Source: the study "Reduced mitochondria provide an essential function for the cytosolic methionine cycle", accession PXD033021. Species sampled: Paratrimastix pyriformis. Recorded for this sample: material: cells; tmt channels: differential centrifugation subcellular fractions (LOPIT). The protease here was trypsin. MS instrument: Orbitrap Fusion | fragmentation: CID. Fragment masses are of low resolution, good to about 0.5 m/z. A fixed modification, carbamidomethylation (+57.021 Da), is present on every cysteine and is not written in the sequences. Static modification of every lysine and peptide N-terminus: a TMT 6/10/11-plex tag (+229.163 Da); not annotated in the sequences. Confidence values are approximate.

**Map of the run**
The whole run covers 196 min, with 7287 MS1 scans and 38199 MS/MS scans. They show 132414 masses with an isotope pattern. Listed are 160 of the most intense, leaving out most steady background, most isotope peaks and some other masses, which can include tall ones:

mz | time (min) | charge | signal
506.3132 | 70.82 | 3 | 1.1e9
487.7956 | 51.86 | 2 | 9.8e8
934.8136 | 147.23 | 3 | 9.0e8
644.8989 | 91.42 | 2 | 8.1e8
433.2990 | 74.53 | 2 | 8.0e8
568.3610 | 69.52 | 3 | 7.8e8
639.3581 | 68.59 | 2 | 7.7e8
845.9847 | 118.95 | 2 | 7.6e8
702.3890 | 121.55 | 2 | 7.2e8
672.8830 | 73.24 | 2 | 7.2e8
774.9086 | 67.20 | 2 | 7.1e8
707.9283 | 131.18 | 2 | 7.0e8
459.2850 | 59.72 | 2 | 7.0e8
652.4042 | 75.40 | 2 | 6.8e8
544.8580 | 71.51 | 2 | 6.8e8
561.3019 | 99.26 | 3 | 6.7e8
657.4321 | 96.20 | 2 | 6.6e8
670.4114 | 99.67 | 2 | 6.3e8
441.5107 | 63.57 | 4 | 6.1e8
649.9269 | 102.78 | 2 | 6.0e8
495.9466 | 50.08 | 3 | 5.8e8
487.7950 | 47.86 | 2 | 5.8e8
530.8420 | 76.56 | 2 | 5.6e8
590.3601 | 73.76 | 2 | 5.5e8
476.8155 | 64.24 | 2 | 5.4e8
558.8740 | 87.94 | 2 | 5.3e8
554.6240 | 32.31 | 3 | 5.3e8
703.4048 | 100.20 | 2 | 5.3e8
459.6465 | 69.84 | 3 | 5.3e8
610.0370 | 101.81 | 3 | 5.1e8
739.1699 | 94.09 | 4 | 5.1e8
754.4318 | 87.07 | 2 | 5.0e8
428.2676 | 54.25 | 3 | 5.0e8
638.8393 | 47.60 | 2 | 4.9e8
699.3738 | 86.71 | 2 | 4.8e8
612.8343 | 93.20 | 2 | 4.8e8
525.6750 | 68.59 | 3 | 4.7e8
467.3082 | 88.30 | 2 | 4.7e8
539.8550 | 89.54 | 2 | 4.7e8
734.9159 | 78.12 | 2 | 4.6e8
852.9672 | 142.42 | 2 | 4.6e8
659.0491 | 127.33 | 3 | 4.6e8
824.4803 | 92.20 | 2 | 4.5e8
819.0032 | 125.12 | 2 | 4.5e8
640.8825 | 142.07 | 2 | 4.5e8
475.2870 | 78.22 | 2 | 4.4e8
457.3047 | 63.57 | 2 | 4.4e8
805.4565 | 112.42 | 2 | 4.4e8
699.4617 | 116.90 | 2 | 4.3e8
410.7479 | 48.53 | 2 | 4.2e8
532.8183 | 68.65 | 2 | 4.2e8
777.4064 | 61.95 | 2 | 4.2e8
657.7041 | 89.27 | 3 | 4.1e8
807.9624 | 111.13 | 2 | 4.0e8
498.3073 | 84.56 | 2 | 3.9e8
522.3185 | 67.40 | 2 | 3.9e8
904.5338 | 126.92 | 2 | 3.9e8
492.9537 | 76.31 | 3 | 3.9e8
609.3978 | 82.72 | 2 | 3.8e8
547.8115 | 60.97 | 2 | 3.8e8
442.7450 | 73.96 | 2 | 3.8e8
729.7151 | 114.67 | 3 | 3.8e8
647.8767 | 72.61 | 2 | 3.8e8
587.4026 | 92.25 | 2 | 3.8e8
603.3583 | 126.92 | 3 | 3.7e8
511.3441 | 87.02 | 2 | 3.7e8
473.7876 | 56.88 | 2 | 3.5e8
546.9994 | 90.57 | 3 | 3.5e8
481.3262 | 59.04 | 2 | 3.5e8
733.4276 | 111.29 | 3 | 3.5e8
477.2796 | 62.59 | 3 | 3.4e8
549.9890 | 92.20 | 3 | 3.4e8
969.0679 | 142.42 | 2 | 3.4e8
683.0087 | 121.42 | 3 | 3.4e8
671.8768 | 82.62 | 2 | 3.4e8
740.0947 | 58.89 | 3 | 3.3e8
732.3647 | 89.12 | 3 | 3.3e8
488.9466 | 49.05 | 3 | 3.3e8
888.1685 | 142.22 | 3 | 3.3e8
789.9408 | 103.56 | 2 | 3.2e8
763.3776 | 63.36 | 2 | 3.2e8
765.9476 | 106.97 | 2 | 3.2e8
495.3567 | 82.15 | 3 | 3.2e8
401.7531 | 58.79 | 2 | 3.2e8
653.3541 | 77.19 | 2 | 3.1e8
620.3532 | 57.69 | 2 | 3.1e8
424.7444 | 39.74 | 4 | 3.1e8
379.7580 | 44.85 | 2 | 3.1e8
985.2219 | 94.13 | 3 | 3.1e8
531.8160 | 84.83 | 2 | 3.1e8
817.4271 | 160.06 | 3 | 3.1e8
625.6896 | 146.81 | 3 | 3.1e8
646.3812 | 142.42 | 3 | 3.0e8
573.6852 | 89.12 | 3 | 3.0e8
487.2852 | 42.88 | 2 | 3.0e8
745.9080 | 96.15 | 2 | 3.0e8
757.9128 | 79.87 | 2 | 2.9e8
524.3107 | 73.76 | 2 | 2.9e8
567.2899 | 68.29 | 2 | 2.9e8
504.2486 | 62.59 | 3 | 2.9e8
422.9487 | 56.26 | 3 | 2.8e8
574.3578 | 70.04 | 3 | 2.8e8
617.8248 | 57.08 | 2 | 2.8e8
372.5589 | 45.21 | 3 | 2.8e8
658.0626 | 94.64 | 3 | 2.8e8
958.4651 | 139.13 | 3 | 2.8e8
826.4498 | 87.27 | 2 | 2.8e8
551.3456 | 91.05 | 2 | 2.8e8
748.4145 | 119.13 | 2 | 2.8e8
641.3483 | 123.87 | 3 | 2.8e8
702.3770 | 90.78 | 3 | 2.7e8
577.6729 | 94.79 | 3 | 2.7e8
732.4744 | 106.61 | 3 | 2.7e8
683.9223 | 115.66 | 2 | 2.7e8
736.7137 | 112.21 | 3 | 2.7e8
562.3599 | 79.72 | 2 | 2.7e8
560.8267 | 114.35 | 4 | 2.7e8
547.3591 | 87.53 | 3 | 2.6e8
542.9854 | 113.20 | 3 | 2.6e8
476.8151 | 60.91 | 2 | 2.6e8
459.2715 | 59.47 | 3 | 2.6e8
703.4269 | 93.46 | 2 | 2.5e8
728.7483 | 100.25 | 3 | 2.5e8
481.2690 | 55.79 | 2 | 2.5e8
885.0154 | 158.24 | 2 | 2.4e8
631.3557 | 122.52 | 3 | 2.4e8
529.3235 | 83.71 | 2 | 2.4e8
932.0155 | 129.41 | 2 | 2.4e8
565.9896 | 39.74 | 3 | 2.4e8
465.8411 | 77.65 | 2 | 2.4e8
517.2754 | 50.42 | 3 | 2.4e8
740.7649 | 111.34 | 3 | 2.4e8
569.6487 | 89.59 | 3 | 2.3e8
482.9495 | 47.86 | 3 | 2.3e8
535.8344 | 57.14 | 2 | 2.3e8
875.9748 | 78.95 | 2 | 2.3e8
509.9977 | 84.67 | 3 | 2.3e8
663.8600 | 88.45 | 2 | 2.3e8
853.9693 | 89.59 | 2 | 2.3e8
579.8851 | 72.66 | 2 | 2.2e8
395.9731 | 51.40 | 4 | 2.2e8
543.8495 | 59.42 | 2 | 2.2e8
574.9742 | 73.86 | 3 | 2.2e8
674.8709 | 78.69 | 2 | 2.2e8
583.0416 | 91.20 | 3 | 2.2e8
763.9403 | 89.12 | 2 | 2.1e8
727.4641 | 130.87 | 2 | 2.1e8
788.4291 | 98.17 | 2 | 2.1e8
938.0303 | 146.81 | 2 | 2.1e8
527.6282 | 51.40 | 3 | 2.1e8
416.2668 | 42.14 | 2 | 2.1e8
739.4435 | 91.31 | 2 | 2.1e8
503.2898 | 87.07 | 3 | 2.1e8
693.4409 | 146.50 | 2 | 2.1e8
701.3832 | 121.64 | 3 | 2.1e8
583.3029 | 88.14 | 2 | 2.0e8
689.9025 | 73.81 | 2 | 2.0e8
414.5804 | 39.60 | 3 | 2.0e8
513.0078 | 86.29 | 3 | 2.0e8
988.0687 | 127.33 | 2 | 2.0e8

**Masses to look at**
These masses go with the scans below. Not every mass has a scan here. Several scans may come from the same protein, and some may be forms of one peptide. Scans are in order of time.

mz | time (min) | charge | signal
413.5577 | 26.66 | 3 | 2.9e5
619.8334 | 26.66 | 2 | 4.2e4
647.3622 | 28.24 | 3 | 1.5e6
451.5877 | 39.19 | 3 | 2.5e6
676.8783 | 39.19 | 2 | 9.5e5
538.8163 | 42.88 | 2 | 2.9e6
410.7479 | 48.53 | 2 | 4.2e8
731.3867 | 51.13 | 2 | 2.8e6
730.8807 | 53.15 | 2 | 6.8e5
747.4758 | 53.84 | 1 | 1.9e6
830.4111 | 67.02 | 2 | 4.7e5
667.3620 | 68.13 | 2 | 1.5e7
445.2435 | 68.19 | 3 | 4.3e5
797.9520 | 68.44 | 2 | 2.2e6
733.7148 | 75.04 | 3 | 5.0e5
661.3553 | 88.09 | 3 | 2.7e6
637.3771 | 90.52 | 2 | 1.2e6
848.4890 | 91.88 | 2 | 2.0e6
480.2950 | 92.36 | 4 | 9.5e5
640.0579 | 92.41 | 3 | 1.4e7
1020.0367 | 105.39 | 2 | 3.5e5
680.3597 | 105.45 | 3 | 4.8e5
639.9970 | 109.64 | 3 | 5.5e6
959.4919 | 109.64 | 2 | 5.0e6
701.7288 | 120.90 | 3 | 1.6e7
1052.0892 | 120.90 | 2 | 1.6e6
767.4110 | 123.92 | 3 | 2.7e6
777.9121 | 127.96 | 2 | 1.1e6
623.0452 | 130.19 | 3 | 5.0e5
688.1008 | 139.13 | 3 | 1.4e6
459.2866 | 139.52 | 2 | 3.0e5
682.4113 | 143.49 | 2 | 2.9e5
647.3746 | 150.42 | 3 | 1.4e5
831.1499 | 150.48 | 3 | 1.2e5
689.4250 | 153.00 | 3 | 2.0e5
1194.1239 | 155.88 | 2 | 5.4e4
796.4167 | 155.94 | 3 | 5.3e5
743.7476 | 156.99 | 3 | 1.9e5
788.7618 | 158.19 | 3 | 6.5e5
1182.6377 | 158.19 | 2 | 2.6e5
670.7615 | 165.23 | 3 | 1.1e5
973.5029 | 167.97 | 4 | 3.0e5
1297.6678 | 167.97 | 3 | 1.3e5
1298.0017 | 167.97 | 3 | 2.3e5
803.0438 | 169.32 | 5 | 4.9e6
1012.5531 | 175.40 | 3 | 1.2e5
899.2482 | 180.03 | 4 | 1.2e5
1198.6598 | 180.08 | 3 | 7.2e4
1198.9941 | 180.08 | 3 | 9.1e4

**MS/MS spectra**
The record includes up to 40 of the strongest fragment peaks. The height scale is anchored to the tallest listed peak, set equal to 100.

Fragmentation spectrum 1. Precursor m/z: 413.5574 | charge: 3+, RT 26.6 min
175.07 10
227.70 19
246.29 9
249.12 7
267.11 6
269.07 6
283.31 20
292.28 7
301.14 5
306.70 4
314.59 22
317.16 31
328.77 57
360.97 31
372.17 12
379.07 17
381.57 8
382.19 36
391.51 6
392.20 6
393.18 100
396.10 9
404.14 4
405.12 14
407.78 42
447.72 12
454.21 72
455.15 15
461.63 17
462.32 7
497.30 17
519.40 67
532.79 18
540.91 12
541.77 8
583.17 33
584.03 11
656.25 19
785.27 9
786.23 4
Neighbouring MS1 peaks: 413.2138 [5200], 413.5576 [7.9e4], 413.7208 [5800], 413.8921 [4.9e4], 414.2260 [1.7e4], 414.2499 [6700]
Marked peaks: 175.07 [y1], 227.70 [y4^2+], 283.31 [y5-H2O^2+], 292.28 [y5^2+], 301.14 [b1], 317.16 [y3], 328.77 [b4^2+], 360.97 [y6^2+], 372.17 [b2], 393.18 [b5^2+], 407.78 [prec-H2O^3+], 454.21 [y4], 455.15 [y4 M+1], 461.63 [b6^2+], 497.30 [b7^2+], 519.40 [b3], 532.79 [b8^2+], 583.17 [y5], 584.03 [y5 M+1], 656.25 [b4], 785.27 [b5], 786.23 [b5 M+1]
Candidates:
1. AAFHEHAAR - 0.99
Protein: Carboxy-terminal kinesin 2 (PAPYR_1729, A0ABQ8UR52)

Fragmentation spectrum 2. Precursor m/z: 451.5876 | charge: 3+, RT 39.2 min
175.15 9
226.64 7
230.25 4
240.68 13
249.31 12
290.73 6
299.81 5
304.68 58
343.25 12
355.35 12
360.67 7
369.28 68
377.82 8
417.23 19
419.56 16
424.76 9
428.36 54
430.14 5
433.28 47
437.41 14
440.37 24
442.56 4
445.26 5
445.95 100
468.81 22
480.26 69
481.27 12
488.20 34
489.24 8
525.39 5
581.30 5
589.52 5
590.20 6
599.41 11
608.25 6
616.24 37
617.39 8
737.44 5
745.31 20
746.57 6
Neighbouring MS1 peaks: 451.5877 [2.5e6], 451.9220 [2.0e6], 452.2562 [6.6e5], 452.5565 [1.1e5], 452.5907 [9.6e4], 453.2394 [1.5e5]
Marked peaks: 175.15 [y1], 240.68 [b2^2+], 299.81 [y5-H2O^2+], 304.68 [b3^2+], 343.25 [b1], 369.28 [b4^2+], 417.23 [y3], 428.36 [y7-H2O^2+], 433.28 [b5^2+], 437.41 [y7^2+], 468.81 [b6^2+], 480.26 [b2], 481.27 [b2 M+1], 488.20 [y4], 489.24 [y4 M+1], 525.39 [b7^2+], 608.25 [b3], 616.24 [y5], 617.39 [y5 M+1], 737.44 [b4], 745.31 [y6]
Candidates:
1. LHQEQAIER - 0.99
Protein: RING-type E3 ubiquitin transferase (PAPYR_300, A0ABQ8UZ66)

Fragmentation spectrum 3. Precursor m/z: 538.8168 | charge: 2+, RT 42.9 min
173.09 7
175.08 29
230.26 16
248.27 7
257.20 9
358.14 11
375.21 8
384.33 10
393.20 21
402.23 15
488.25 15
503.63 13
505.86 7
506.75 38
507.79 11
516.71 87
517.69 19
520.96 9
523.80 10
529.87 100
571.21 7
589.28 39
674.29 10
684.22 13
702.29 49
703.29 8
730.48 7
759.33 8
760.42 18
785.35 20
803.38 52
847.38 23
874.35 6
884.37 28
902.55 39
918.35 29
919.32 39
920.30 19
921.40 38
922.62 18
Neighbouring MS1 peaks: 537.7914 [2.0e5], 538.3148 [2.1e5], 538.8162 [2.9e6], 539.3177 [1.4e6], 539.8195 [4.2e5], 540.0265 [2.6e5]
Marked peaks: 175.08 [y1], 257.20 [y2-NH3], 358.14 [y3-NH3], 375.21 [y3], 488.25 [b3 or y4], 529.87 [prec-H2O^2+], 589.28 [y5], 702.29 [b5], 760.42 [y7], 785.35 [b6-H2O], 803.38 [b6], 902.55 [b7]
Candidates:
1. SGNTITVR - 0.99
Protein: Outer membrane protein (PAPYR_5865, A0ABQ8UGU1)

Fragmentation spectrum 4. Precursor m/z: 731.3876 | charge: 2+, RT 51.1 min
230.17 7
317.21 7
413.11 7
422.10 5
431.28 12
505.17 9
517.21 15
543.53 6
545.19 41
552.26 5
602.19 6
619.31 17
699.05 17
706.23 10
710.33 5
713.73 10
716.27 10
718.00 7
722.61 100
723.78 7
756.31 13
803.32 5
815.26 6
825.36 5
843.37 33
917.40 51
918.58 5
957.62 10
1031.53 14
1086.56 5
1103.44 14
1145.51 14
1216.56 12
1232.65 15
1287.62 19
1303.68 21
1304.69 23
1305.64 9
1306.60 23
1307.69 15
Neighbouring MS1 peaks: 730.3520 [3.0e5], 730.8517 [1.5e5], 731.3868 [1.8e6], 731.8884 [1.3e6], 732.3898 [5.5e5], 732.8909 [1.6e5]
Marked peaks: 317.21 [b1], 413.11 [b2-H2O], 431.28 [b2], 505.17 [y4-NH3], 517.21 [a3], 545.19 [b3], 602.19 [y5-NH3], 619.31 [y5], 706.23 [y6], 722.61 [prec-H2O^2+], 756.31 [b5], 803.32 [y7-NH3], 825.36 [b6-H2O], 843.37 [b6], 917.40 [y8], 918.58 [y8 M+1], 1031.53 [y9], 1086.56 [b8-NH3], 1103.44 [b8], 1145.51 [y10], 1216.56 [b9], 1287.62 [b10]
Candidates:
1. SNNPNSPYLAR - 0.99
Protein: Outer membrane protein (PAPYR_5865, A0ABQ8UGU1)

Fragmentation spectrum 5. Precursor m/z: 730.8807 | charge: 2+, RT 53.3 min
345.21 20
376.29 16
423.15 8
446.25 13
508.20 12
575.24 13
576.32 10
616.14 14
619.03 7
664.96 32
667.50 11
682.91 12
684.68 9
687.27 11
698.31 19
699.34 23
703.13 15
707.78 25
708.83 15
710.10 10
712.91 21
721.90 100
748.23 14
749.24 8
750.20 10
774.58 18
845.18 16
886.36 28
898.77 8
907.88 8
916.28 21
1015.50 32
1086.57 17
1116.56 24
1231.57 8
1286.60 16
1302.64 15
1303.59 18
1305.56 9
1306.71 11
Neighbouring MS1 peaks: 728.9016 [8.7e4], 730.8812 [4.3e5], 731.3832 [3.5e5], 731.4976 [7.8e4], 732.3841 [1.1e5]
Marked peaks: 345.21 [b1], 423.15 [b6^2+], 446.25 [y4 or b2], 508.20 [y10^2+], 575.24 [b3], 687.27 [y7], 721.90 [prec-H2O^2+], 886.36 [y9], 1015.50 [y10], 1086.57 [b9], 1116.56 [y11], 1286.60 [b11]
Candidates:
1. DTEQAAAVAAER - 0.99
Protein: Carboxy-terminal kinesin 2 (PAPYR_1729, A0ABQ8UR52)

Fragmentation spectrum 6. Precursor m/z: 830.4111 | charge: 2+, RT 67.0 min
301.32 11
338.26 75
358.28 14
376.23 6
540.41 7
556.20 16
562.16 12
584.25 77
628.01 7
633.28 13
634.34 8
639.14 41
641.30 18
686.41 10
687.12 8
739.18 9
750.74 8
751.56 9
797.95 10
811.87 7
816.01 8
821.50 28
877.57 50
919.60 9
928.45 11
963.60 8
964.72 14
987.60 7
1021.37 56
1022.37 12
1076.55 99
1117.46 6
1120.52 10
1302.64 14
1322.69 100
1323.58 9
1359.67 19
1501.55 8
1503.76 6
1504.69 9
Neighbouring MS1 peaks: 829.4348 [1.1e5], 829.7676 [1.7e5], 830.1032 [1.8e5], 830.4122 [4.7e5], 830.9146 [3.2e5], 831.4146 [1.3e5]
Marked peaks: 301.32 [b1], 338.26 [y2], 358.28 [b2], 540.41 [y4], 584.25 [b4], 821.50 [prec-H2O^2+], 1021.37 [b8], 1022.37 [b8 M+1], 1076.55 [y9], 1120.52 [b9], 1302.64 [y11], 1322.69 [b11], 1323.58 [b11 M+1], 1359.67 [y12]
Candidates:
1. AGPEPPQDVSDYR - 0.99
Protein: FYVE-type domain-containing protein (PAPYR_6498, A0ABQ8UFA3)

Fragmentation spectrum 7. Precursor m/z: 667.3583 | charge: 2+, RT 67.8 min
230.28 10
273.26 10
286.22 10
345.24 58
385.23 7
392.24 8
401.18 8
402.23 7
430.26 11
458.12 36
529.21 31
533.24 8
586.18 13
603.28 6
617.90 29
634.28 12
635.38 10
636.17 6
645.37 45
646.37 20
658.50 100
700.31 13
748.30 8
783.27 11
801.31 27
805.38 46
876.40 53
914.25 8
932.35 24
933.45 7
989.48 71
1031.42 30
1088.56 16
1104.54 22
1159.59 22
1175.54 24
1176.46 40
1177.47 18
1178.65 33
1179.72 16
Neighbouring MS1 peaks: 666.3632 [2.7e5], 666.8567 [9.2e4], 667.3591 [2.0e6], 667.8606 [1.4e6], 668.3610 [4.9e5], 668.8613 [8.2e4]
Marked peaks: 286.22 [y3-NH3], 345.24 [b1], 385.23 [y4-NH3], 430.26 [a2], 458.12 [b2], 529.21 [b3], 533.24 [y5], 586.18 [b4], 634.28 [y6], 658.50 [prec-H2O^2+], 700.31 [b5], 748.30 [y7], 783.27 [b6-H2O], 801.31 [b6], 805.38 [y8], 876.40 [y9], 932.35 [b7], 933.45 [b7 M+1], 989.48 [y10], 1031.42 [b8], 1088.56 [b9], 1159.59 [b10]
Candidates:
1. DLAGNTMVGAR - 0.99
Protein: Outer membrane protein (PAPYR_5865, A0ABQ8UGU1)

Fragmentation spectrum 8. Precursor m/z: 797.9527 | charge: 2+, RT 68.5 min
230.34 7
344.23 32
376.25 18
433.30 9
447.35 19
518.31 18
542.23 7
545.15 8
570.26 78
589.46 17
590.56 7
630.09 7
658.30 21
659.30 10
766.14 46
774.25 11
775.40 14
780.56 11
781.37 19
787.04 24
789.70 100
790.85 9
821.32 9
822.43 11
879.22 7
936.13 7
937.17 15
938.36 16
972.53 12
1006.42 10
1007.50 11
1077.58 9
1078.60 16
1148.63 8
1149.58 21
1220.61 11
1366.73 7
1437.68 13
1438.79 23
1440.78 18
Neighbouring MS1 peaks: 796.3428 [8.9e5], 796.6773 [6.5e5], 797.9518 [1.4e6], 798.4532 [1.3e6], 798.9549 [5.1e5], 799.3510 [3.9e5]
Marked peaks: 376.25 [y1], 447.35 [y2], 518.31 [y3], 545.15 [b3], 589.46 [y4], 590.56 [y4 M+1], 658.30 [b4], 659.30 [b4 M+1], 774.25 [y6], 821.32 [b5], 1006.42 [b7], 1077.58 [b8], 1148.63 [b9]
Candidates:
1. SNNLYNAAAAK - 0.99
Protein: Outer membrane protein (PAPYR_5865, A0ABQ8UGU1)

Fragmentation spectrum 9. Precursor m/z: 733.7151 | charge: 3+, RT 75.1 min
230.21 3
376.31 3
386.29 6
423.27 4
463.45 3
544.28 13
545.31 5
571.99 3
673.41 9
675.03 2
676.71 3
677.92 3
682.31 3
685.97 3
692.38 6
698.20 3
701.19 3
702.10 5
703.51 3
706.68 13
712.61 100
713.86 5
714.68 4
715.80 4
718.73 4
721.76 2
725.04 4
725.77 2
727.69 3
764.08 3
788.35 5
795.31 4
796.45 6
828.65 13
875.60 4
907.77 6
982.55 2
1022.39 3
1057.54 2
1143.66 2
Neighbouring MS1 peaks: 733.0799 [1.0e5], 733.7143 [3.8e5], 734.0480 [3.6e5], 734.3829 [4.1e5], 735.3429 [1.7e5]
Marked peaks: 376.31 [y1], 386.29 [b2], 544.28 [y3], 545.31 [y3 M+1], 571.99 [y8^2+], 673.41 [y4], 677.92 [y10^2+], 706.68 [b12^2+], 764.08 [b13^2+], 788.35 [y5], 828.65 [b14^2+], 982.55 [y7], 1057.54 [b9]
Candidates:
1. GVPSAGM[+15.9949]VLCGHDEPAK - 0.99
Protein: Aminoacyl tRNA synthase complex-interacting multifunctional protein 1 (PAPYR_3929, A0ABQ8UN33)

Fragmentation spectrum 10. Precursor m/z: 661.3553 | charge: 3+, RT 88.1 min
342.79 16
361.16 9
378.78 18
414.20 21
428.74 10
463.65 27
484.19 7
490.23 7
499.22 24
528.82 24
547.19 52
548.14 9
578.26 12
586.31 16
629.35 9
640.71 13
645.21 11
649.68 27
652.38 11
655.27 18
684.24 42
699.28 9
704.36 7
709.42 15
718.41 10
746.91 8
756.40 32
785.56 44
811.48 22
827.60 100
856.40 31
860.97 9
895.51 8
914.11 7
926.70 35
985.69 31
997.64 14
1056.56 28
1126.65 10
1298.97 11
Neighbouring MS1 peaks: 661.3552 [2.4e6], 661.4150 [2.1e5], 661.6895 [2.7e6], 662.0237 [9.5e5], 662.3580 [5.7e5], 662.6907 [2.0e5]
Marked peaks: 342.79 [y6^2+], 361.16 [y3], 378.78 [b5^2+], 428.74 [y8^2+ or y13^3+], 484.19 [y9-H2O^2+], 490.23 [y4], 499.22 [b8^2+], 528.82 [y10^2+], 547.19 [y5], 548.14 [y5 M+1], 578.26 [y11^2+], 586.31 [b3], 684.24 [y6], 699.28 [y14^2+ or b4], 709.42 [b12-H2O^2+], 718.41 [b12^2+], 785.56 [y7], 811.48 [b14^2+ or y16-H2O^2+], 827.60 [b6], 856.40 [y8], 860.97 [b15^2+], 895.51 [b16-H2O^2+], 926.70 [b7], 985.69 [y9], 997.64 [b8], 1056.56 [y10], 1126.65 [b9], 1298.97 [b11]
Candidates:
1. LENLGAVAEATHGEVSR - 0.99
Protein: RING-type E3 ubiquitin transferase (PAPYR_300, A0ABQ8UZ66)

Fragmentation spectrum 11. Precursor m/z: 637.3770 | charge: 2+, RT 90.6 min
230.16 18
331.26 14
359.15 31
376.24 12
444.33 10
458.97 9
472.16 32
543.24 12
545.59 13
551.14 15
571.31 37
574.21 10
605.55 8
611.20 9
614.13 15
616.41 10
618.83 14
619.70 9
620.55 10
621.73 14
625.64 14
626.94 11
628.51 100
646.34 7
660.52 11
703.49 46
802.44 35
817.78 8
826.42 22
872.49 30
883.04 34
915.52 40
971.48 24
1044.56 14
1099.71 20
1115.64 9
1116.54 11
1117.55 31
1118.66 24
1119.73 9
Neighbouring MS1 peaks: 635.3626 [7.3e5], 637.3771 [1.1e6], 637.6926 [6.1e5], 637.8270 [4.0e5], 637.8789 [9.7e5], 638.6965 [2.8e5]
Marked peaks: 331.26 [a1], 359.15 [b1], 444.33 [a2], 472.16 [b2], 543.24 [a3], 571.31 [b3], 628.51 [prec-H2O^2+], 646.34 [y5], 703.49 [y6], 802.44 [y7], 872.49 [b6], 915.52 [y8], 971.48 [b7], 1099.71 [b8]
Candidates:
1. EIVGPFVQR - 0.99
Protein: Ras-GAP domain-containing protein (PAPYR_12032, A0ABQ8U2L4)

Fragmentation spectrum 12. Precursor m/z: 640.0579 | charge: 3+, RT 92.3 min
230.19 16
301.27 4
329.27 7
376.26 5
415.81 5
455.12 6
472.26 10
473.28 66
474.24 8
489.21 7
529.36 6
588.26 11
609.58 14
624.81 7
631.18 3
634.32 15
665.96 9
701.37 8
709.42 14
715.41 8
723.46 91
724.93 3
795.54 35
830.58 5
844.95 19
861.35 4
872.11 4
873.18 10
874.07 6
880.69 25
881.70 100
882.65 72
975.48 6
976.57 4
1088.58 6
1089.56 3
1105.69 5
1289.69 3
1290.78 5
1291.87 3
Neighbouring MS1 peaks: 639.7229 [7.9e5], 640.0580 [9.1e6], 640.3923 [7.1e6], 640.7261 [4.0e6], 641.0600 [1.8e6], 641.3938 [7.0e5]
Marked peaks: 301.27 [a1], 329.27 [b1], 376.26 [y1], 415.81 [y3^2+], 472.26 [y4^2+], 473.28 [y2], 474.24 [y2 M+1], 489.21 [b2], 529.36 [y5^2+], 588.26 [b3], 609.58 [y6^2+], 634.32 [prec-H2O^3+], 665.96 [y7^2+], 701.37 [b4], 715.41 [y8^2+], 723.46 [b8^2+], 795.54 [y9^2+], 830.58 [y3], 861.35 [b5], 975.48 [b6], 976.57 [b6 M+1], 1088.58 [b7], 1089.56 [b7 M+1]
Candidates:
1. VCVLCNLKPK - 0.99
Protein: Aminoacyl tRNA synthase complex-interacting multifunctional protein 1 (PAPYR_3929, A0ABQ8UN33)

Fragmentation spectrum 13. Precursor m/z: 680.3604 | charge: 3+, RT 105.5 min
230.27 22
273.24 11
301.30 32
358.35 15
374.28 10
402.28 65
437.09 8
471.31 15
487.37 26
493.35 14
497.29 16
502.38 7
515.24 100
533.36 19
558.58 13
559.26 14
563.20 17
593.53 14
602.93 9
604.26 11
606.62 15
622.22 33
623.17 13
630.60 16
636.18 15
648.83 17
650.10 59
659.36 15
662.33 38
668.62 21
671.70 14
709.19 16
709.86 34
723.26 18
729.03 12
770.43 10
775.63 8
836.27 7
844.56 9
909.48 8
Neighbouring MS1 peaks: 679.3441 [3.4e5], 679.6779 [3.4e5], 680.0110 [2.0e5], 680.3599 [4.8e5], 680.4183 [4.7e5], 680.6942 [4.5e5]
Marked peaks: 493.35 [b8-H2O^2+], 559.26 [b9^2+], 593.53 [b10-H2O^2+], 604.26 [y5-H2O], 622.22 [y5], 623.17 [y5 M+1], 650.10 [b11-H2O^2+], 659.36 [b11^2+ or y12-H2O^2+], 668.62 [y12^2+], 709.86 [b12^2+], 723.26 [y6], 729.03 [b13-H2O^2+], 775.63 [a6], 836.27 [y7]
Candidates:
1. TNGTTVSLISLTGTECR - 0.90
Protein: RING-type E3 ubiquitin transferase (PAPYR_300, A0ABQ8UZ66)

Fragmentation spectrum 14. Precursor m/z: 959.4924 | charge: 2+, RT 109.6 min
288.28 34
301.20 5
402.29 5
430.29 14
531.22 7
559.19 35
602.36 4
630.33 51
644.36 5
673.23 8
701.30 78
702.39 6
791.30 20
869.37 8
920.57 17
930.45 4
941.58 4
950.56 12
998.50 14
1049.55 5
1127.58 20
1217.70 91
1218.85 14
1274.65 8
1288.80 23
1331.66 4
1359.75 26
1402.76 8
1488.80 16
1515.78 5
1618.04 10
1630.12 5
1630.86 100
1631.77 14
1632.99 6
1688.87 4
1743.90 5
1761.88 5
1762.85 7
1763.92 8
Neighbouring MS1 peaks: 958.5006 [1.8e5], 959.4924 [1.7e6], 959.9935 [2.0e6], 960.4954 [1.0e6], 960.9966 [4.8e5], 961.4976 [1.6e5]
Marked peaks: 288.28 [y2], 301.20 [b1], 402.29 [a2], 430.29 [b2], 531.22 [a3], 559.19 [b3], 602.36 [a4], 630.33 [b4], 644.36 [y6], 701.30 [b5], 702.39 [b5 M+1], 791.30 [y7], 869.37 [b7], 920.57 [y8], 950.56 [prec-H2O^2+], 998.50 [b8], 1049.55 [y9], 1127.58 [b9], 1217.70 [y11], 1218.85 [y11 M+1], 1274.65 [b10], 1288.80 [y12], 1331.66 [b11], 1359.75 [y13], 1402.76 [b12], 1488.80 [y14], 1515.78 [b13], 1630.86 [b14], 1631.77 [b14 M+1], 1743.90 [b15]
Candidates:
1. AEEAAPAEEFGALDIR - 0.99
Protein: Aminoacyl tRNA synthase complex-interacting multifunctional protein 1 (PAPYR_3929, A0ABQ8UN33)

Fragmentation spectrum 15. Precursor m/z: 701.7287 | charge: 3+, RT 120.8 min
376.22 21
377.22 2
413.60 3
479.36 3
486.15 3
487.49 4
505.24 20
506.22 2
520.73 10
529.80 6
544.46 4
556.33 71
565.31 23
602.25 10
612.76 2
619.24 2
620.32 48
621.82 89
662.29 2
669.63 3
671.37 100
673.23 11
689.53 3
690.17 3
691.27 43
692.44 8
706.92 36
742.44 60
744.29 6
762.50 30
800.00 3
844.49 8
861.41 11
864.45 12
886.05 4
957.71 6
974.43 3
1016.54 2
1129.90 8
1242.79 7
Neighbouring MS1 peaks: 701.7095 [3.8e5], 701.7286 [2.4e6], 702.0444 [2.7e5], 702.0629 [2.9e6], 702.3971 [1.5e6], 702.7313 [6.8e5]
Marked peaks: 376.22 [y1], 377.22 [y1 M+1], 505.24 [y2], 506.22 [y2 M+1], 520.73 [b8-H2O^2+], 529.80 [b8^2+], 556.33 [b9-H2O^2+], 602.25 [y3-H2O], 620.32 [y3], 621.82 [b10^2+], 671.37 [b11^2+], 673.23 [y4-H2O], 691.27 [y4], 692.44 [y4 M+1], 706.92 [b12^2+], 742.44 [b13^2+], 744.29 [y5-H2O], 762.50 [y5], 800.00 [b14^2+], 861.41 [y6], 864.45 [b15^2+], 974.43 [y7]
Candidates:
1. GDQQSVLTAIVAADEK - 0.99
Protein: Aminoacyl tRNA synthase complex-interacting multifunctional protein 1 (PAPYR_3929, A0ABQ8UN33)

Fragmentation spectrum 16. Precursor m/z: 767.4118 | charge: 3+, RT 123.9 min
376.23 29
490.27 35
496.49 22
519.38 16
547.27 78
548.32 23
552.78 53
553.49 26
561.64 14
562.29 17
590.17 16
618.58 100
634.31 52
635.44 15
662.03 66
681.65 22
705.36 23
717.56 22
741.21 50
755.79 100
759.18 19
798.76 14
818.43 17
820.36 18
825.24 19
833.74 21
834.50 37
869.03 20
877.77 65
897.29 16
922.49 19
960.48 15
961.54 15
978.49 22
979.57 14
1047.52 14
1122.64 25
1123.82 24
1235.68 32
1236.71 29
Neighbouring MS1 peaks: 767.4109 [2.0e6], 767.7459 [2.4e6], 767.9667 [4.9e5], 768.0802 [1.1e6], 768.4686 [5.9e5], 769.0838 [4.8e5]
Marked peaks: 376.23 [y1], 490.27 [y2], 547.27 [y3], 548.32 [y3 M+1], 590.17 [y10^2+], 618.58 [b9^2+], 634.31 [y4], 635.44 [y4 M+1], 662.03 [b10^2+], 705.36 [y5], 741.21 [b12^2+], 798.76 [b13^2+], 820.36 [y6], 877.77 [b15^2+], 922.49 [b6], 960.48 [y8-H2O], 978.49 [y8], 979.57 [y8 M+1], 1047.52 [y9-H2O], 1122.64 [b8], 1235.68 [b9], 1236.71 [b9 M+1]
Candidates:
1. EGPVFYSIISGTDASGNK - 0.99
Protein: Outer membrane protein (PAPYR_5865, A0ABQ8UGU1)

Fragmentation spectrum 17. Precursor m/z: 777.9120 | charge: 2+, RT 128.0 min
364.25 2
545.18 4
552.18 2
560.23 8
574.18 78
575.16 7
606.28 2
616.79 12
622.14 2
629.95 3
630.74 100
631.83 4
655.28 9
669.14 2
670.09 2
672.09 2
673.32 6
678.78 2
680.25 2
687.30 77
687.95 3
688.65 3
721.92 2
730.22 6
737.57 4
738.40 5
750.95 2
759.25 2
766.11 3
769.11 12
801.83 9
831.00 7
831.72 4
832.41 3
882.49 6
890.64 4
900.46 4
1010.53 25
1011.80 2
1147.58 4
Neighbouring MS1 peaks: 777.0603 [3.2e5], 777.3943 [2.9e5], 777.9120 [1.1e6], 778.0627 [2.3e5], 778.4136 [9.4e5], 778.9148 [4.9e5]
Marked peaks: 545.18 [y4], 574.18 [b7^2+], 630.74 [b8^2+], 655.28 [b3], 673.32 [y5], 687.30 [b9^2+], 769.11 [prec-H2O^2+], 900.46 [y7], 1010.53 [b6], 1147.58 [b7]
Candidates:
1. YFDNIQHILY - 0.99
Protein: Aminoacyl tRNA synthase complex-interacting multifunctional protein 1 (PAPYR_3929, A0ABQ8UN33)

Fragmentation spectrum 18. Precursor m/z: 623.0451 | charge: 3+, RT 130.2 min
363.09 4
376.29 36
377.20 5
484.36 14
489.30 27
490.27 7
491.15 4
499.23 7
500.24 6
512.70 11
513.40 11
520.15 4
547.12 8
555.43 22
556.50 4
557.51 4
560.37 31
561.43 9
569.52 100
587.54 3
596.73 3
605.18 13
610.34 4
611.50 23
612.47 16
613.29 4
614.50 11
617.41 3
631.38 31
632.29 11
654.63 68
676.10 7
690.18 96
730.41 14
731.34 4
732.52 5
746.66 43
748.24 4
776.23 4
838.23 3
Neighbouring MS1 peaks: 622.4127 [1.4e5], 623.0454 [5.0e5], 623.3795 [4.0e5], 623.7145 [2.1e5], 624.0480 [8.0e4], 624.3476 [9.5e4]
Marked peaks: 376.29 [y1], 377.20 [y1 M+1], 484.36 [b7^2+], 489.30 [y2], 490.27 [y2 M+1], 512.70 [b8^2+], 560.37 [y3], 561.43 [y3 M+1], 569.52 [b9^2+], 631.38 [y4], 632.29 [y4 M+1], 654.63 [b11^2+], 690.18 [b12^2+], 730.41 [y5], 731.34 [y5 M+1], 746.66 [b13^2+]
Candidates:
1. GFPHGLEGLVAALK - 0.99
Protein: Aminoacyl tRNA synthase complex-interacting multifunctional protein 1 (PAPYR_3929, A0ABQ8UN33)

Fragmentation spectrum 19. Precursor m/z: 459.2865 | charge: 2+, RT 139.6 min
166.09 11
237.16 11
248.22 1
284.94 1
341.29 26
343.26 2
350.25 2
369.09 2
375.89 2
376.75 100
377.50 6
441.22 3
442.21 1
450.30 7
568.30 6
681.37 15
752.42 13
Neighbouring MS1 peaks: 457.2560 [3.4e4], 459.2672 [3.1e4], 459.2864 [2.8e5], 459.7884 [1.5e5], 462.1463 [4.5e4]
Marked peaks: no assignments
Candidates: no confident match

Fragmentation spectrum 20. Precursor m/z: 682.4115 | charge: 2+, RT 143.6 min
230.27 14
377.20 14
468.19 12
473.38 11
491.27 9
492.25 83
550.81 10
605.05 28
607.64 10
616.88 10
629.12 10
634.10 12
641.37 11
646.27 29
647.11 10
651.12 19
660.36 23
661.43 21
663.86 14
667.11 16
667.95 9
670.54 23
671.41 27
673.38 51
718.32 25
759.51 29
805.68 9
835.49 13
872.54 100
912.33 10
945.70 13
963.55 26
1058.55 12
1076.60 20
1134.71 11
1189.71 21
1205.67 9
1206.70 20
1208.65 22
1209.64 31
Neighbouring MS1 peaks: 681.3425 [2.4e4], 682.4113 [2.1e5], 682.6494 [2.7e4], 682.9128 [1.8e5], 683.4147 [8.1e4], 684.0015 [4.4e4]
Marked peaks: 377.20 [b1], 492.25 [b2], 646.27 [y6], 647.11 [y6 M+1], 673.38 [prec-H2O^2+], 718.32 [b4], 759.51 [y7], 872.54 [y8], 963.55 [b7], 1058.55 [b8-H2O], 1076.60 [b8], 1189.71 [b9]
Candidates:
1. FDLLSGTLLR - 0.99
Protein: FYVE-type domain-containing protein (PAPYR_6498, A0ABQ8UFA3)

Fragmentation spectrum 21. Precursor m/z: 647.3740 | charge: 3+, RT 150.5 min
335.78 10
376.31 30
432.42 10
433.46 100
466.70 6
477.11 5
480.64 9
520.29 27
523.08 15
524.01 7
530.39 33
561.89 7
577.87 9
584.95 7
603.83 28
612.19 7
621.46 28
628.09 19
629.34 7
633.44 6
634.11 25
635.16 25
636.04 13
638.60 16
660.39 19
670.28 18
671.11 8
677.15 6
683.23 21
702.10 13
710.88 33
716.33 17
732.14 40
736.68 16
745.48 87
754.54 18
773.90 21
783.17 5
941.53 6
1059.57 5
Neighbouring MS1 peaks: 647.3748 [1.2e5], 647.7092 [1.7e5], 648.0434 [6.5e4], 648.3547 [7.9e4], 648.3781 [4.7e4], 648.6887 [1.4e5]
Marked peaks: 376.31 [y1], 432.42 [y6-H2O^2+], 433.46 [y2], 480.64 [b6^2+], 520.29 [y3], 530.39 [b7^2+], 603.83 [b8^2+ or y9-H2O^2+], 621.46 [y4], 660.39 [b9^2+], 677.15 [y10^2+], 702.10 [b10-H2O^2+], 710.88 [b10^2+], 716.33 [b4], 745.48 [b11-H2O^2+], 754.54 [b11^2+], 773.90 [b12-H2O^2+], 783.17 [b12^2+], 1059.57 [b7]
Candidates:
1. NMLQPFVFLTSGK - 0.99
Protein: Aminoacyl tRNA synthase complex-interacting multifunctional protein 1 (PAPYR_3929, A0ABQ8UN33)

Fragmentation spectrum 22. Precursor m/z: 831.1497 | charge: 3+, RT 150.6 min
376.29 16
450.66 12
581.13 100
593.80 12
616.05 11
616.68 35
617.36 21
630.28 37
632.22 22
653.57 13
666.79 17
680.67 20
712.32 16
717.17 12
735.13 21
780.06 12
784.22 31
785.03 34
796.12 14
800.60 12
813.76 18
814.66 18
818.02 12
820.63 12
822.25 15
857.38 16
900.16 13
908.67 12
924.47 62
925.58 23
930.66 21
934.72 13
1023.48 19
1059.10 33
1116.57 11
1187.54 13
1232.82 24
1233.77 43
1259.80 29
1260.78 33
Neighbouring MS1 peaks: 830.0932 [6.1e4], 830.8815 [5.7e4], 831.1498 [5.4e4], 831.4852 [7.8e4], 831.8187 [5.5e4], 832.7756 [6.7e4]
Marked peaks: 376.29 [y1], 581.13 [b9^2+], 616.68 [y9^2+], 630.28 [b4 or b10^2+], 632.22 [y4], 666.79 [y10^2+], 784.22 [b13-H2O^2+], 800.60 [b6], 857.38 [b14^2+], 930.66 [b15^2+], 1023.48 [b17^2+], 1232.82 [y9], 1259.80 [b10]
Candidates:
1. TIVSGLVNFVPVEQFQGAK - 0.90
Protein: Aminoacyl tRNA synthase complex-interacting multifunctional protein 1 (PAPYR_3929, A0ABQ8UN33)

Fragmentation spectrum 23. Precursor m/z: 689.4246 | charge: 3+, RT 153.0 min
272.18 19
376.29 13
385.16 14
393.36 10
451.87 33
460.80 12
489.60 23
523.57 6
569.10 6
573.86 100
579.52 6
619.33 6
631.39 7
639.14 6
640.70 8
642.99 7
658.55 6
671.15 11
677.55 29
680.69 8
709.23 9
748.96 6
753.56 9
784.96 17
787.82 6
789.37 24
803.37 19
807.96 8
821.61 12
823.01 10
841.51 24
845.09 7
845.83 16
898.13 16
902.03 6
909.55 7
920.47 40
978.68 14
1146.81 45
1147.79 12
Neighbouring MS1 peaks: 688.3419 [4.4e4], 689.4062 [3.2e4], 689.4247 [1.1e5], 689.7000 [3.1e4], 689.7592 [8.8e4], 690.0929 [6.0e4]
Marked peaks: 272.18 [y2], 385.16 [y3], 460.80 [b6^2+], 489.60 [y9^2+], 573.86 [y11^2+], 619.33 [b3], 784.96 [b13^2+], 803.37 [b5-H2O], 821.61 [b5], 841.51 [b14^2+], 898.13 [b15^2+], 920.47 [b6], 978.68 [y9], 1146.81 [y11], 1147.79 [y11 M+1]
Candidates:
1. ILYTTVPAPLQAALLPR - 0.99
Protein: Aminoacyl tRNA synthase complex-interacting multifunctional protein 1 (PAPYR_3929, A0ABQ8UN33)

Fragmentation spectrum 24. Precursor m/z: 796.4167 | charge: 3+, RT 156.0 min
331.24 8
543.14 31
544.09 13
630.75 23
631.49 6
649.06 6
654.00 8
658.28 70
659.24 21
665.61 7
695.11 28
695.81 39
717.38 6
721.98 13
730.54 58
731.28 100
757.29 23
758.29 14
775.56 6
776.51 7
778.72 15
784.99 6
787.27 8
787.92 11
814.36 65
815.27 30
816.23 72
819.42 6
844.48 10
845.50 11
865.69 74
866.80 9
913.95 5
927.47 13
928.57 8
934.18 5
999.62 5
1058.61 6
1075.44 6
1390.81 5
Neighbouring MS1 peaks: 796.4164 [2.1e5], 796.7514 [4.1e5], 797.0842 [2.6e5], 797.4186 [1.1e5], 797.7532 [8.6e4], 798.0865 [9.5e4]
Marked peaks: 331.24 [y3], 543.14 [y5], 544.09 [y5 M+1], 630.75 [b10^2+], 658.28 [y6], 659.24 [y6 M+1], 695.81 [b11^2+], 721.98 [y14^2+ or b12-H2O^2+], 730.54 [b12^2+], 757.29 [y7], 758.29 [y7 M+1], 787.27 [b13^2+], 814.36 [y8], 815.27 [y8 M+1], 816.23 [b14^2+], 844.48 [b6], 865.69 [b15^2+], 913.95 [b16-H2O^2+], 927.47 [y9], 928.57 [y9 M+1]
Candidates:
1. MLGSLLTEDAEALGVDPDGVR - 0.99
Protein: FYVE-type domain-containing protein (PAPYR_6498, A0ABQ8UFA3)

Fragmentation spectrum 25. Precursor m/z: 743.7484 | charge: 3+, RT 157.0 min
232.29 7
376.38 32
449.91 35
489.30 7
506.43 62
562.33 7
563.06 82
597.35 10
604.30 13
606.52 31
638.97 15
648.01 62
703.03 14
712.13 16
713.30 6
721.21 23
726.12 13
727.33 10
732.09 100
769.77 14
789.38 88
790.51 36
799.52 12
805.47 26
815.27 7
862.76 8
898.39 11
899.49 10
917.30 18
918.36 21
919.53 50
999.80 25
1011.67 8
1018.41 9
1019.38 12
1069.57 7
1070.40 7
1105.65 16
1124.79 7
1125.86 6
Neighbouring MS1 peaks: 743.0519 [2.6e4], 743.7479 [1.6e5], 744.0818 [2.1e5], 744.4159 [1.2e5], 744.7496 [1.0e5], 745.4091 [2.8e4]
Marked peaks: 232.29 [y2], 449.91 [b7^2+], 506.43 [b8^2+], 563.06 [b9^2+ or y5], 597.35 [b10-H2O^2+], 606.52 [b10^2+], 648.01 [b11-H2O^2+], 712.13 [b12-H2O^2+], 721.21 [b12^2+], 769.77 [b13^2+], 789.38 [y7], 790.51 [y7 M+1], 799.52 [b6], 898.39 [b7], 917.30 [y8], 999.80 [b17^2+], 1011.67 [b8], 1018.41 [y9], 1105.65 [y10], 1124.79 [b9], 1125.86 [b9 M+1]
Candidates:
1. NPGMLGVLLSTQPEFALGR - 0.99
Protein: FYVE-type domain-containing protein (PAPYR_6498, A0ABQ8UFA3)

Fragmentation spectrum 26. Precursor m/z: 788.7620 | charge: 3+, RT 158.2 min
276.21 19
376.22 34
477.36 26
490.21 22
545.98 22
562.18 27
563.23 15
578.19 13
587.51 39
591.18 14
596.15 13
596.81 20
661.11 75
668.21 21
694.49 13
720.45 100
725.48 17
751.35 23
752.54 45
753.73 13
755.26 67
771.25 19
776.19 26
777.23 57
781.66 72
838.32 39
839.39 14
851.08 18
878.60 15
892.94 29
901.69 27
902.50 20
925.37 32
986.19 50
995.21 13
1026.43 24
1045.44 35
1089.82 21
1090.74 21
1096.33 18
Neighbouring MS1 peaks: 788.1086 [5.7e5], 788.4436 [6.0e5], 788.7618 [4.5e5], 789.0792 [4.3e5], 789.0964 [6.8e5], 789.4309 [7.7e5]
Marked peaks: 276.21 [y2], 376.22 [y6^2+], 490.21 [y4], 545.98 [b8^2+], 578.19 [y10-H2O^2+], 587.51 [y10^2+ or b9-H2O^2+], 591.18 [y5], 596.81 [b9^2+], 661.11 [b10-H2O^2+], 694.49 [y12^2+], 720.45 [b11^2+], 751.35 [y6], 838.32 [y7], 839.39 [y7 M+1], 878.60 [b6 or b14-H2O^2+], 925.37 [y8], 1026.43 [y9], 1045.44 [b17^2+], 1090.74 [b8]
Candidates:
1. DLPILPVITFTSSCTDVTR - 0.99
Protein: Outer membrane protein (PAPYR_5865, A0ABQ8UGU1)

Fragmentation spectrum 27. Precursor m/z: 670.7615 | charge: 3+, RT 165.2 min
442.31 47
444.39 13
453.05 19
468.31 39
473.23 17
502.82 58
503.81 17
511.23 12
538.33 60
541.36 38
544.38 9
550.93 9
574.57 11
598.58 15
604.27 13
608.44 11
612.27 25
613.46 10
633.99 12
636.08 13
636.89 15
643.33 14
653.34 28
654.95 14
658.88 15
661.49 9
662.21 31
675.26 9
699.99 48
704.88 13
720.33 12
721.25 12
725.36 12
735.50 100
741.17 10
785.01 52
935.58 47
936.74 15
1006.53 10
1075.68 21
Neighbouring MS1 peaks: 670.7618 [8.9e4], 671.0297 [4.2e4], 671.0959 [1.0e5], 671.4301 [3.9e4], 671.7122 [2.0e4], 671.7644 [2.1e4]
Marked peaks: 442.31 [y4], 468.31 [y9^2+], 502.82 [b8^2+], 511.23 [b3], 538.33 [b9^2+], 541.36 [y5], 608.44 [b4], 612.27 [y6], 613.46 [y6 M+1], 643.33 [b11^2+], 653.34 [y13^2+], 699.99 [b12^2+], 725.36 [y7], 735.50 [b13^2+], 785.01 [b14^2+], 935.58 [y9], 936.74 [y9 M+1], 1006.53 [y10], 1075.68 [b9]
Candidates:
1. APLPPSLVAPLLAVPGLR - 0.99
Protein: DNA polymerase II subunit 2 (PAPYR_1440, A0ABQ8UXY4)

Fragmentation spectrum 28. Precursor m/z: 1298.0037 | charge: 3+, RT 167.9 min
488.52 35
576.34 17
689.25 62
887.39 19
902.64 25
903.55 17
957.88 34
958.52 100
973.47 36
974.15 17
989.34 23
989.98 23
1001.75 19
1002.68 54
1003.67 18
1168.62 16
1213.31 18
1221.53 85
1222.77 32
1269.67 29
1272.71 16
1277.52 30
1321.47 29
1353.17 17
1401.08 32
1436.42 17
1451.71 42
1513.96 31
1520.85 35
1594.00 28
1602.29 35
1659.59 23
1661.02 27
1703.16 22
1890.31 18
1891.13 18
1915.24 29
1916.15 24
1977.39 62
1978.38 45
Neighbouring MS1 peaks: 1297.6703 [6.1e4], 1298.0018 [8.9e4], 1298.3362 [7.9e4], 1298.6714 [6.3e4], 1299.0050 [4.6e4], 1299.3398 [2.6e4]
Marked peaks: 488.52 [y4], 576.34 [b4], 689.25 [b5], 887.39 [b7], 902.64 [y8], 903.55 [y8 M+1], 957.88 [y18^2+], 973.47 [y9], 989.34 [b17^2+], 1001.75 [y19^2+], 1002.68 [b8], 1003.67 [b8 M+1], 1168.62 [b10-H2O], 1221.53 [y11], 1269.67 [b11-H2O], 1277.52 [b23-H2O^2+], 1353.17 [y25^2+], 1401.08 [b12], 1436.42 [y27-H2O^2+], 1513.96 [b13], 1520.85 [y14], 1602.29 [y30^2+], 1661.02 [b14], 1890.31 [b16], 1891.13 [b16 M+1], 1915.24 [y18], 1916.15 [y18 M+1]
Candidates:
1. STASLPTDPSTILFDNSPPSLTVVTFASNNVDPTR selected as M+1 - 0.85
Protein: Outer membrane protein (PAPYR_5865, A0ABQ8UGU1)

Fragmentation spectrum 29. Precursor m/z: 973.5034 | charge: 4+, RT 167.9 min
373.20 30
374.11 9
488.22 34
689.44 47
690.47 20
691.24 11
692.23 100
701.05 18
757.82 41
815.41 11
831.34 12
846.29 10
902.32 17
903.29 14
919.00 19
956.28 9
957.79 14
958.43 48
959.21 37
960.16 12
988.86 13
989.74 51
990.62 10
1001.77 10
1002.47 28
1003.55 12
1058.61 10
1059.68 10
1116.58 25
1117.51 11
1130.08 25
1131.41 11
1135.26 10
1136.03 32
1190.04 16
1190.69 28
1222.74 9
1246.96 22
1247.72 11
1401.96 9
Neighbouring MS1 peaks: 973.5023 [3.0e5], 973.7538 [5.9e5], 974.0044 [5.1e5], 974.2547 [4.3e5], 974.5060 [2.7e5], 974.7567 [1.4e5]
Marked peaks: 373.20 [y3], 374.11 [y3 M+1], 488.22 [y4], 689.44 [b5], 690.47 [b5 M+1], 815.41 [y7], 902.32 [y8], 958.43 [y18^2+], 988.86 [b17^2+], 1001.77 [y19^2+], 1002.47 [b8], 1003.55 [b8 M+1], 1058.61 [y20^2+], 1190.04 [y22^2+]
Candidates:
1. STASLPTDPSTILFDNSPPSLTVVTFASNNVDPTR - 0.90
Protein: Outer membrane protein (PAPYR_5865, A0ABQ8UGU1)

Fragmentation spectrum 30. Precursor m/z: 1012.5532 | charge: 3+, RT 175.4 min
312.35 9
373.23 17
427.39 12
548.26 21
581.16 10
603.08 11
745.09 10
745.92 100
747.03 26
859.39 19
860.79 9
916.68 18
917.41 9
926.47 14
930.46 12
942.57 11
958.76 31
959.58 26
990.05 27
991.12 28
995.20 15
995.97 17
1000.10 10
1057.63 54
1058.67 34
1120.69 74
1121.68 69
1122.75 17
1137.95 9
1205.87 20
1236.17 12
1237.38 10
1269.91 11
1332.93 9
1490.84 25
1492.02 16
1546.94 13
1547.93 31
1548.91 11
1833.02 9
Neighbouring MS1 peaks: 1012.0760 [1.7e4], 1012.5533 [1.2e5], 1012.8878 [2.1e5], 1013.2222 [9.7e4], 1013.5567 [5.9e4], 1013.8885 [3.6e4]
Marked peaks: 548.26 [y3], 603.08 [y9^2+], 745.92 [y12^2+], 916.68 [b15^2+], 942.57 [y7-H2O], 958.76 [y16^2+], 990.05 [b16^2+], 1057.63 [y8], 1058.67 [y8 M+1], 1120.69 [b8], 1137.95 [b19^2+], 1546.94 [b12]
Candidates:
1. FTASEELLPLTDPGMFPVVTIDGK - 0.60
Protein: Outer membrane protein (PAPYR_5865, A0ABQ8UGU1), if the peptide is right

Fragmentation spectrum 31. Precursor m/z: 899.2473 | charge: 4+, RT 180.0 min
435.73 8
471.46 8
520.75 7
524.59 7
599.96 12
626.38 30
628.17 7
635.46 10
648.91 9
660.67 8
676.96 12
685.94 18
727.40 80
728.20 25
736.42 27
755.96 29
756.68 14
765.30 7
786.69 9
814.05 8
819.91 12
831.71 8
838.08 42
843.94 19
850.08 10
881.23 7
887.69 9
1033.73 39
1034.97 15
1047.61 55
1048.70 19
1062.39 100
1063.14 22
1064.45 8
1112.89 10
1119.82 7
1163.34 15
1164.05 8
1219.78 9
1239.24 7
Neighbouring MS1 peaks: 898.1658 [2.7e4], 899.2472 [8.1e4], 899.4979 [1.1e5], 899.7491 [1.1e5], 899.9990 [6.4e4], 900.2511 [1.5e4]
Marked peaks: 435.73 [b7^2+], 471.46 [b8^2+], 524.59 [y9^2+], 599.96 [b11^2+], 635.46 [b12^2+], 685.94 [b13^2+], 736.42 [y6], 1033.73 [y19^2+], 1047.61 [y9], 1048.70 [y9 M+1], 1062.39 [y20^2+], 1112.89 [y21^2+], 1163.34 [y22^2+], 1219.78 [y11]
Candidates:
1. VGQTLAAAVGTATTGPSTIAYDVTAPTLSTFLLR - 0.90
Protein: Outer membrane protein (PAPYR_5865, A0ABQ8UGU1)

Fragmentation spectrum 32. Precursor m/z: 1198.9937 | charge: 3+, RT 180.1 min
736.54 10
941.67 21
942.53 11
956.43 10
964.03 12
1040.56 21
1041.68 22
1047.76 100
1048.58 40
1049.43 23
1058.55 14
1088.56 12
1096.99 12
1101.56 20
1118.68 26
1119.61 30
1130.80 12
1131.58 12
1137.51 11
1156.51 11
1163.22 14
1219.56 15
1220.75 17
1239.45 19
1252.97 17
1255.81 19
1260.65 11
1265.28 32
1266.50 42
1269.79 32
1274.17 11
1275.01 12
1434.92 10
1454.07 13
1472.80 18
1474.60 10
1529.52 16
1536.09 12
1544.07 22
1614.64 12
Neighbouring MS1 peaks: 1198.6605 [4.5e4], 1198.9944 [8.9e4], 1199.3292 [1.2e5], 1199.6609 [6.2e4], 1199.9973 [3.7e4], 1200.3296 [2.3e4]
Marked peaks: 736.54 [y6], 941.67 [b8 or y17^2+], 964.03 [b19^2+], 1040.56 [b9], 1047.76 [y9], 1048.58 [y9 M+1], 1118.68 [y10], 1163.22 [y22^2+], 1219.56 [y11], 1265.28 [b25-H2O^2+], 1269.79 [b12], 1274.17 [b25^2+]
Candidates:
1. VGQTLAAAVGTATTGPSTIAYDVTAPTLSTFLLR selected as M+1 - 0.60
Protein: Outer membrane protein (PAPYR_5865, A0ABQ8UGU1), if the peptide is right

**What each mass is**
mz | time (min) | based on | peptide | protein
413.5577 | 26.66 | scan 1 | AAFHEHAAR | Carboxy-terminal kinesin 2 (A0ABQ8UR52)
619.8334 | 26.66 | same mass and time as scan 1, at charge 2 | AAFHEHAAR | Carboxy-terminal kinesin 2 (A0ABQ8UR52)
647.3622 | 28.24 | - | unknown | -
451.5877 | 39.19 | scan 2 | LHQEQAIER | RING-type E3 ubiquitin transferase (A0ABQ8UZ66)
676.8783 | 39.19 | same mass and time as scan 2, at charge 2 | LHQEQAIER | RING-type E3 ubiquitin transferase (A0ABQ8UZ66)
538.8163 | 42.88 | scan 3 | SGNTITVR | Outer membrane protein (A0ABQ8UGU1)
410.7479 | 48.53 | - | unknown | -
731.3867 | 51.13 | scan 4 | SNNPNSPYLAR | Outer membrane protein (A0ABQ8UGU1)
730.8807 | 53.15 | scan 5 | DTEQAAAVAAER | Carboxy-terminal kinesin 2 (A0ABQ8UR52)
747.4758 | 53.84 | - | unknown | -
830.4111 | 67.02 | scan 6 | AGPEPPQDVSDYR | FYVE-type domain-containing protein (A0ABQ8UFA3)
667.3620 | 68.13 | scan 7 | DLAGNTMVGAR | Outer membrane protein (A0ABQ8UGU1)
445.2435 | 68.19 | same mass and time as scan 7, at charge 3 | DLAGNTMVGAR | Outer membrane protein (A0ABQ8UGU1)
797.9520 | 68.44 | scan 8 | SNNLYNAAAAK | Outer membrane protein (A0ABQ8UGU1)
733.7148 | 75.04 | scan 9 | GVPSAGM[+15.9949]VLCGHDEPAK | Aminoacyl tRNA synthase complex-interacting multifunctional protein 1 (A0ABQ8UN33)
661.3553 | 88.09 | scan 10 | LENLGAVAEATHGEVSR | RING-type E3 ubiquitin transferase (A0ABQ8UZ66)
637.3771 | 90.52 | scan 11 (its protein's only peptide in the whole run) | EIVGPFVQR | Ras-GAP domain-containing protein (A0ABQ8U2L4) (rests on one peptide)
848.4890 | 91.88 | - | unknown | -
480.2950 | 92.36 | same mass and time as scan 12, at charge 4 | VCVLCNLKPK | Aminoacyl tRNA synthase complex-interacting multifunctional protein 1 (A0ABQ8UN33)
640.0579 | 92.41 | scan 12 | VCVLCNLKPK | Aminoacyl tRNA synthase complex-interacting multifunctional protein 1 (A0ABQ8UN33)
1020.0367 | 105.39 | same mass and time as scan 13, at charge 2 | TNGTTVSLISLTGTECR | RING-type E3 ubiquitin transferase (A0ABQ8UZ66)
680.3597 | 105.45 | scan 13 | TNGTTVSLISLTGTECR | RING-type E3 ubiquitin transferase (A0ABQ8UZ66)
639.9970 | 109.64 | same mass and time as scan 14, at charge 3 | AEEAAPAEEFGALDIR | Aminoacyl tRNA synthase complex-interacting multifunctional protein 1 (A0ABQ8UN33)
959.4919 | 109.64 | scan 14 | AEEAAPAEEFGALDIR | Aminoacyl tRNA synthase complex-interacting multifunctional protein 1 (A0ABQ8UN33)
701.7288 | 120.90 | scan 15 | GDQQSVLTAIVAADEK | Aminoacyl tRNA synthase complex-interacting multifunctional protein 1 (A0ABQ8UN33)
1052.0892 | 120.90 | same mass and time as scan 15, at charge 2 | GDQQSVLTAIVAADEK | Aminoacyl tRNA synthase complex-interacting multifunctional protein 1 (A0ABQ8UN33)
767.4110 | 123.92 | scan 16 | EGPVFYSIISGTDASGNK | Outer membrane protein (A0ABQ8UGU1)
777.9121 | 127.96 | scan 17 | YFDNIQHILY | Aminoacyl tRNA synthase complex-interacting multifunctional protein 1 (A0ABQ8UN33)
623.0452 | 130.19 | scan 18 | GFPHGLEGLVAALK | Aminoacyl tRNA synthase complex-interacting multifunctional protein 1 (A0ABQ8UN33)
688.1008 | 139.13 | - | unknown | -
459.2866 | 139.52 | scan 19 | unknown | -
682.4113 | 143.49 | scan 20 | FDLLSGTLLR | FYVE-type domain-containing protein (A0ABQ8UFA3)
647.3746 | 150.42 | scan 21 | NMLQPFVFLTSGK | Aminoacyl tRNA synthase complex-interacting multifunctional protein 1 (A0ABQ8UN33)
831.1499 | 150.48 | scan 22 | TIVSGLVNFVPVEQFQGAK | Aminoacyl tRNA synthase complex-interacting multifunctional protein 1 (A0ABQ8UN33)
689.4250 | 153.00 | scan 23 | ILYTTVPAPLQAALLPR | Aminoacyl tRNA synthase complex-interacting multifunctional protein 1 (A0ABQ8UN33)
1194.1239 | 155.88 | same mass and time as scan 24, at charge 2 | MLGSLLTEDAEALGVDPDGVR | FYVE-type domain-containing protein (A0ABQ8UFA3)
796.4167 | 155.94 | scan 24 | MLGSLLTEDAEALGVDPDGVR | FYVE-type domain-containing protein (A0ABQ8UFA3)
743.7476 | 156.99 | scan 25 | NPGMLGVLLSTQPEFALGR | FYVE-type domain-containing protein (A0ABQ8UFA3)
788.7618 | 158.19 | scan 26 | DLPILPVITFTSSCTDVTR | Outer membrane protein (A0ABQ8UGU1)
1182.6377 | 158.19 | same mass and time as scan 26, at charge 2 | DLPILPVITFTSSCTDVTR | Outer membrane protein (A0ABQ8UGU1)
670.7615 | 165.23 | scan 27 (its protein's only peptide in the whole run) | APLPPSLVAPLLAVPGLR | DNA polymerase II subunit 2 (A0ABQ8UXY4) (rests on one peptide)
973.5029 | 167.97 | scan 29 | STASLPTDPSTILFDNSPPSLTVVTFASNNVDPTR | Outer membrane protein (A0ABQ8UGU1)
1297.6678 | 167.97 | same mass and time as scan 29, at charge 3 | STASLPTDPSTILFDNSPPSLTVVTFASNNVDPTR | Outer membrane protein (A0ABQ8UGU1)
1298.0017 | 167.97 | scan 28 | STASLPTDPSTILFDNSPPSLTVVTFASNNVDPTR selected as M+1 | Outer membrane protein (A0ABQ8UGU1)
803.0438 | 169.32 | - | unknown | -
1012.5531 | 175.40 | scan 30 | FTASEELLPLTDPGMFPVVTIDGK (uncertain) | Outer membrane protein (A0ABQ8UGU1), if the peptide is right
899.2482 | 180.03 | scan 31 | VGQTLAAAVGTATTGPSTIAYDVTAPTLSTFLLR | Outer membrane protein (A0ABQ8UGU1)
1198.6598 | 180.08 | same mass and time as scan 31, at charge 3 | VGQTLAAAVGTATTGPSTIAYDVTAPTLSTFLLR | Outer membrane protein (A0ABQ8UGU1)
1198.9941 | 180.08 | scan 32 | VGQTLAAAVGTATTGPSTIAYDVTAPTLSTFLLR selected as M+1 (uncertain) | Outer membrane protein (A0ABQ8UGU1), if the peptide is right

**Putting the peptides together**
- Scans 1 and 5: 2 peptides of Carboxy-terminal kinesin 2 (PAPYR_1729, A0ABQ8UR52). These scans cover residues 901-921 of its 1391 residues.
- Scans 2, 10 and 13: 3 peptides of RING-type E3 ubiquitin transferase (PAPYR_300, A0ABQ8UZ66). These scans cover residues 726-759 and 966-974 of its 1088 residues.
- Scans 3, 4, 7, 8, 16, 26, 28, 29 and 31: 8 peptides of Outer membrane protein (PAPYR_5865, A0ABQ8UGU1). These scans cover residues 284-294, 1134-1151, 2610-2620, 3011-3044, 3819-3826, 5653-5663, 8160-8194 and 10397-10415 of its 14486 residues. Scans 30 and 32 may belong here too.
- Scans 6, 20, 24 and 25: 4 peptides of FYVE-type domain-containing protein (PAPYR_6498, A0ABQ8UFA3). These scans cover residues 1826-1846, 2308-2317, 2548-2560 and 3281-3299 of its 3544 residues.
- Scans 9, 12, 14, 15, 17, 18, 21, 22 and 23: 9 peptides of Aminoacyl tRNA synthase complex-interacting multifunctional protein 1 (PAPYR_3929, A0ABQ8UN33). These scans cover residues 12-27, 123-135, 168-191, 296-311, 341-369, 373-389 and 1114-1127 of its 1817 residues.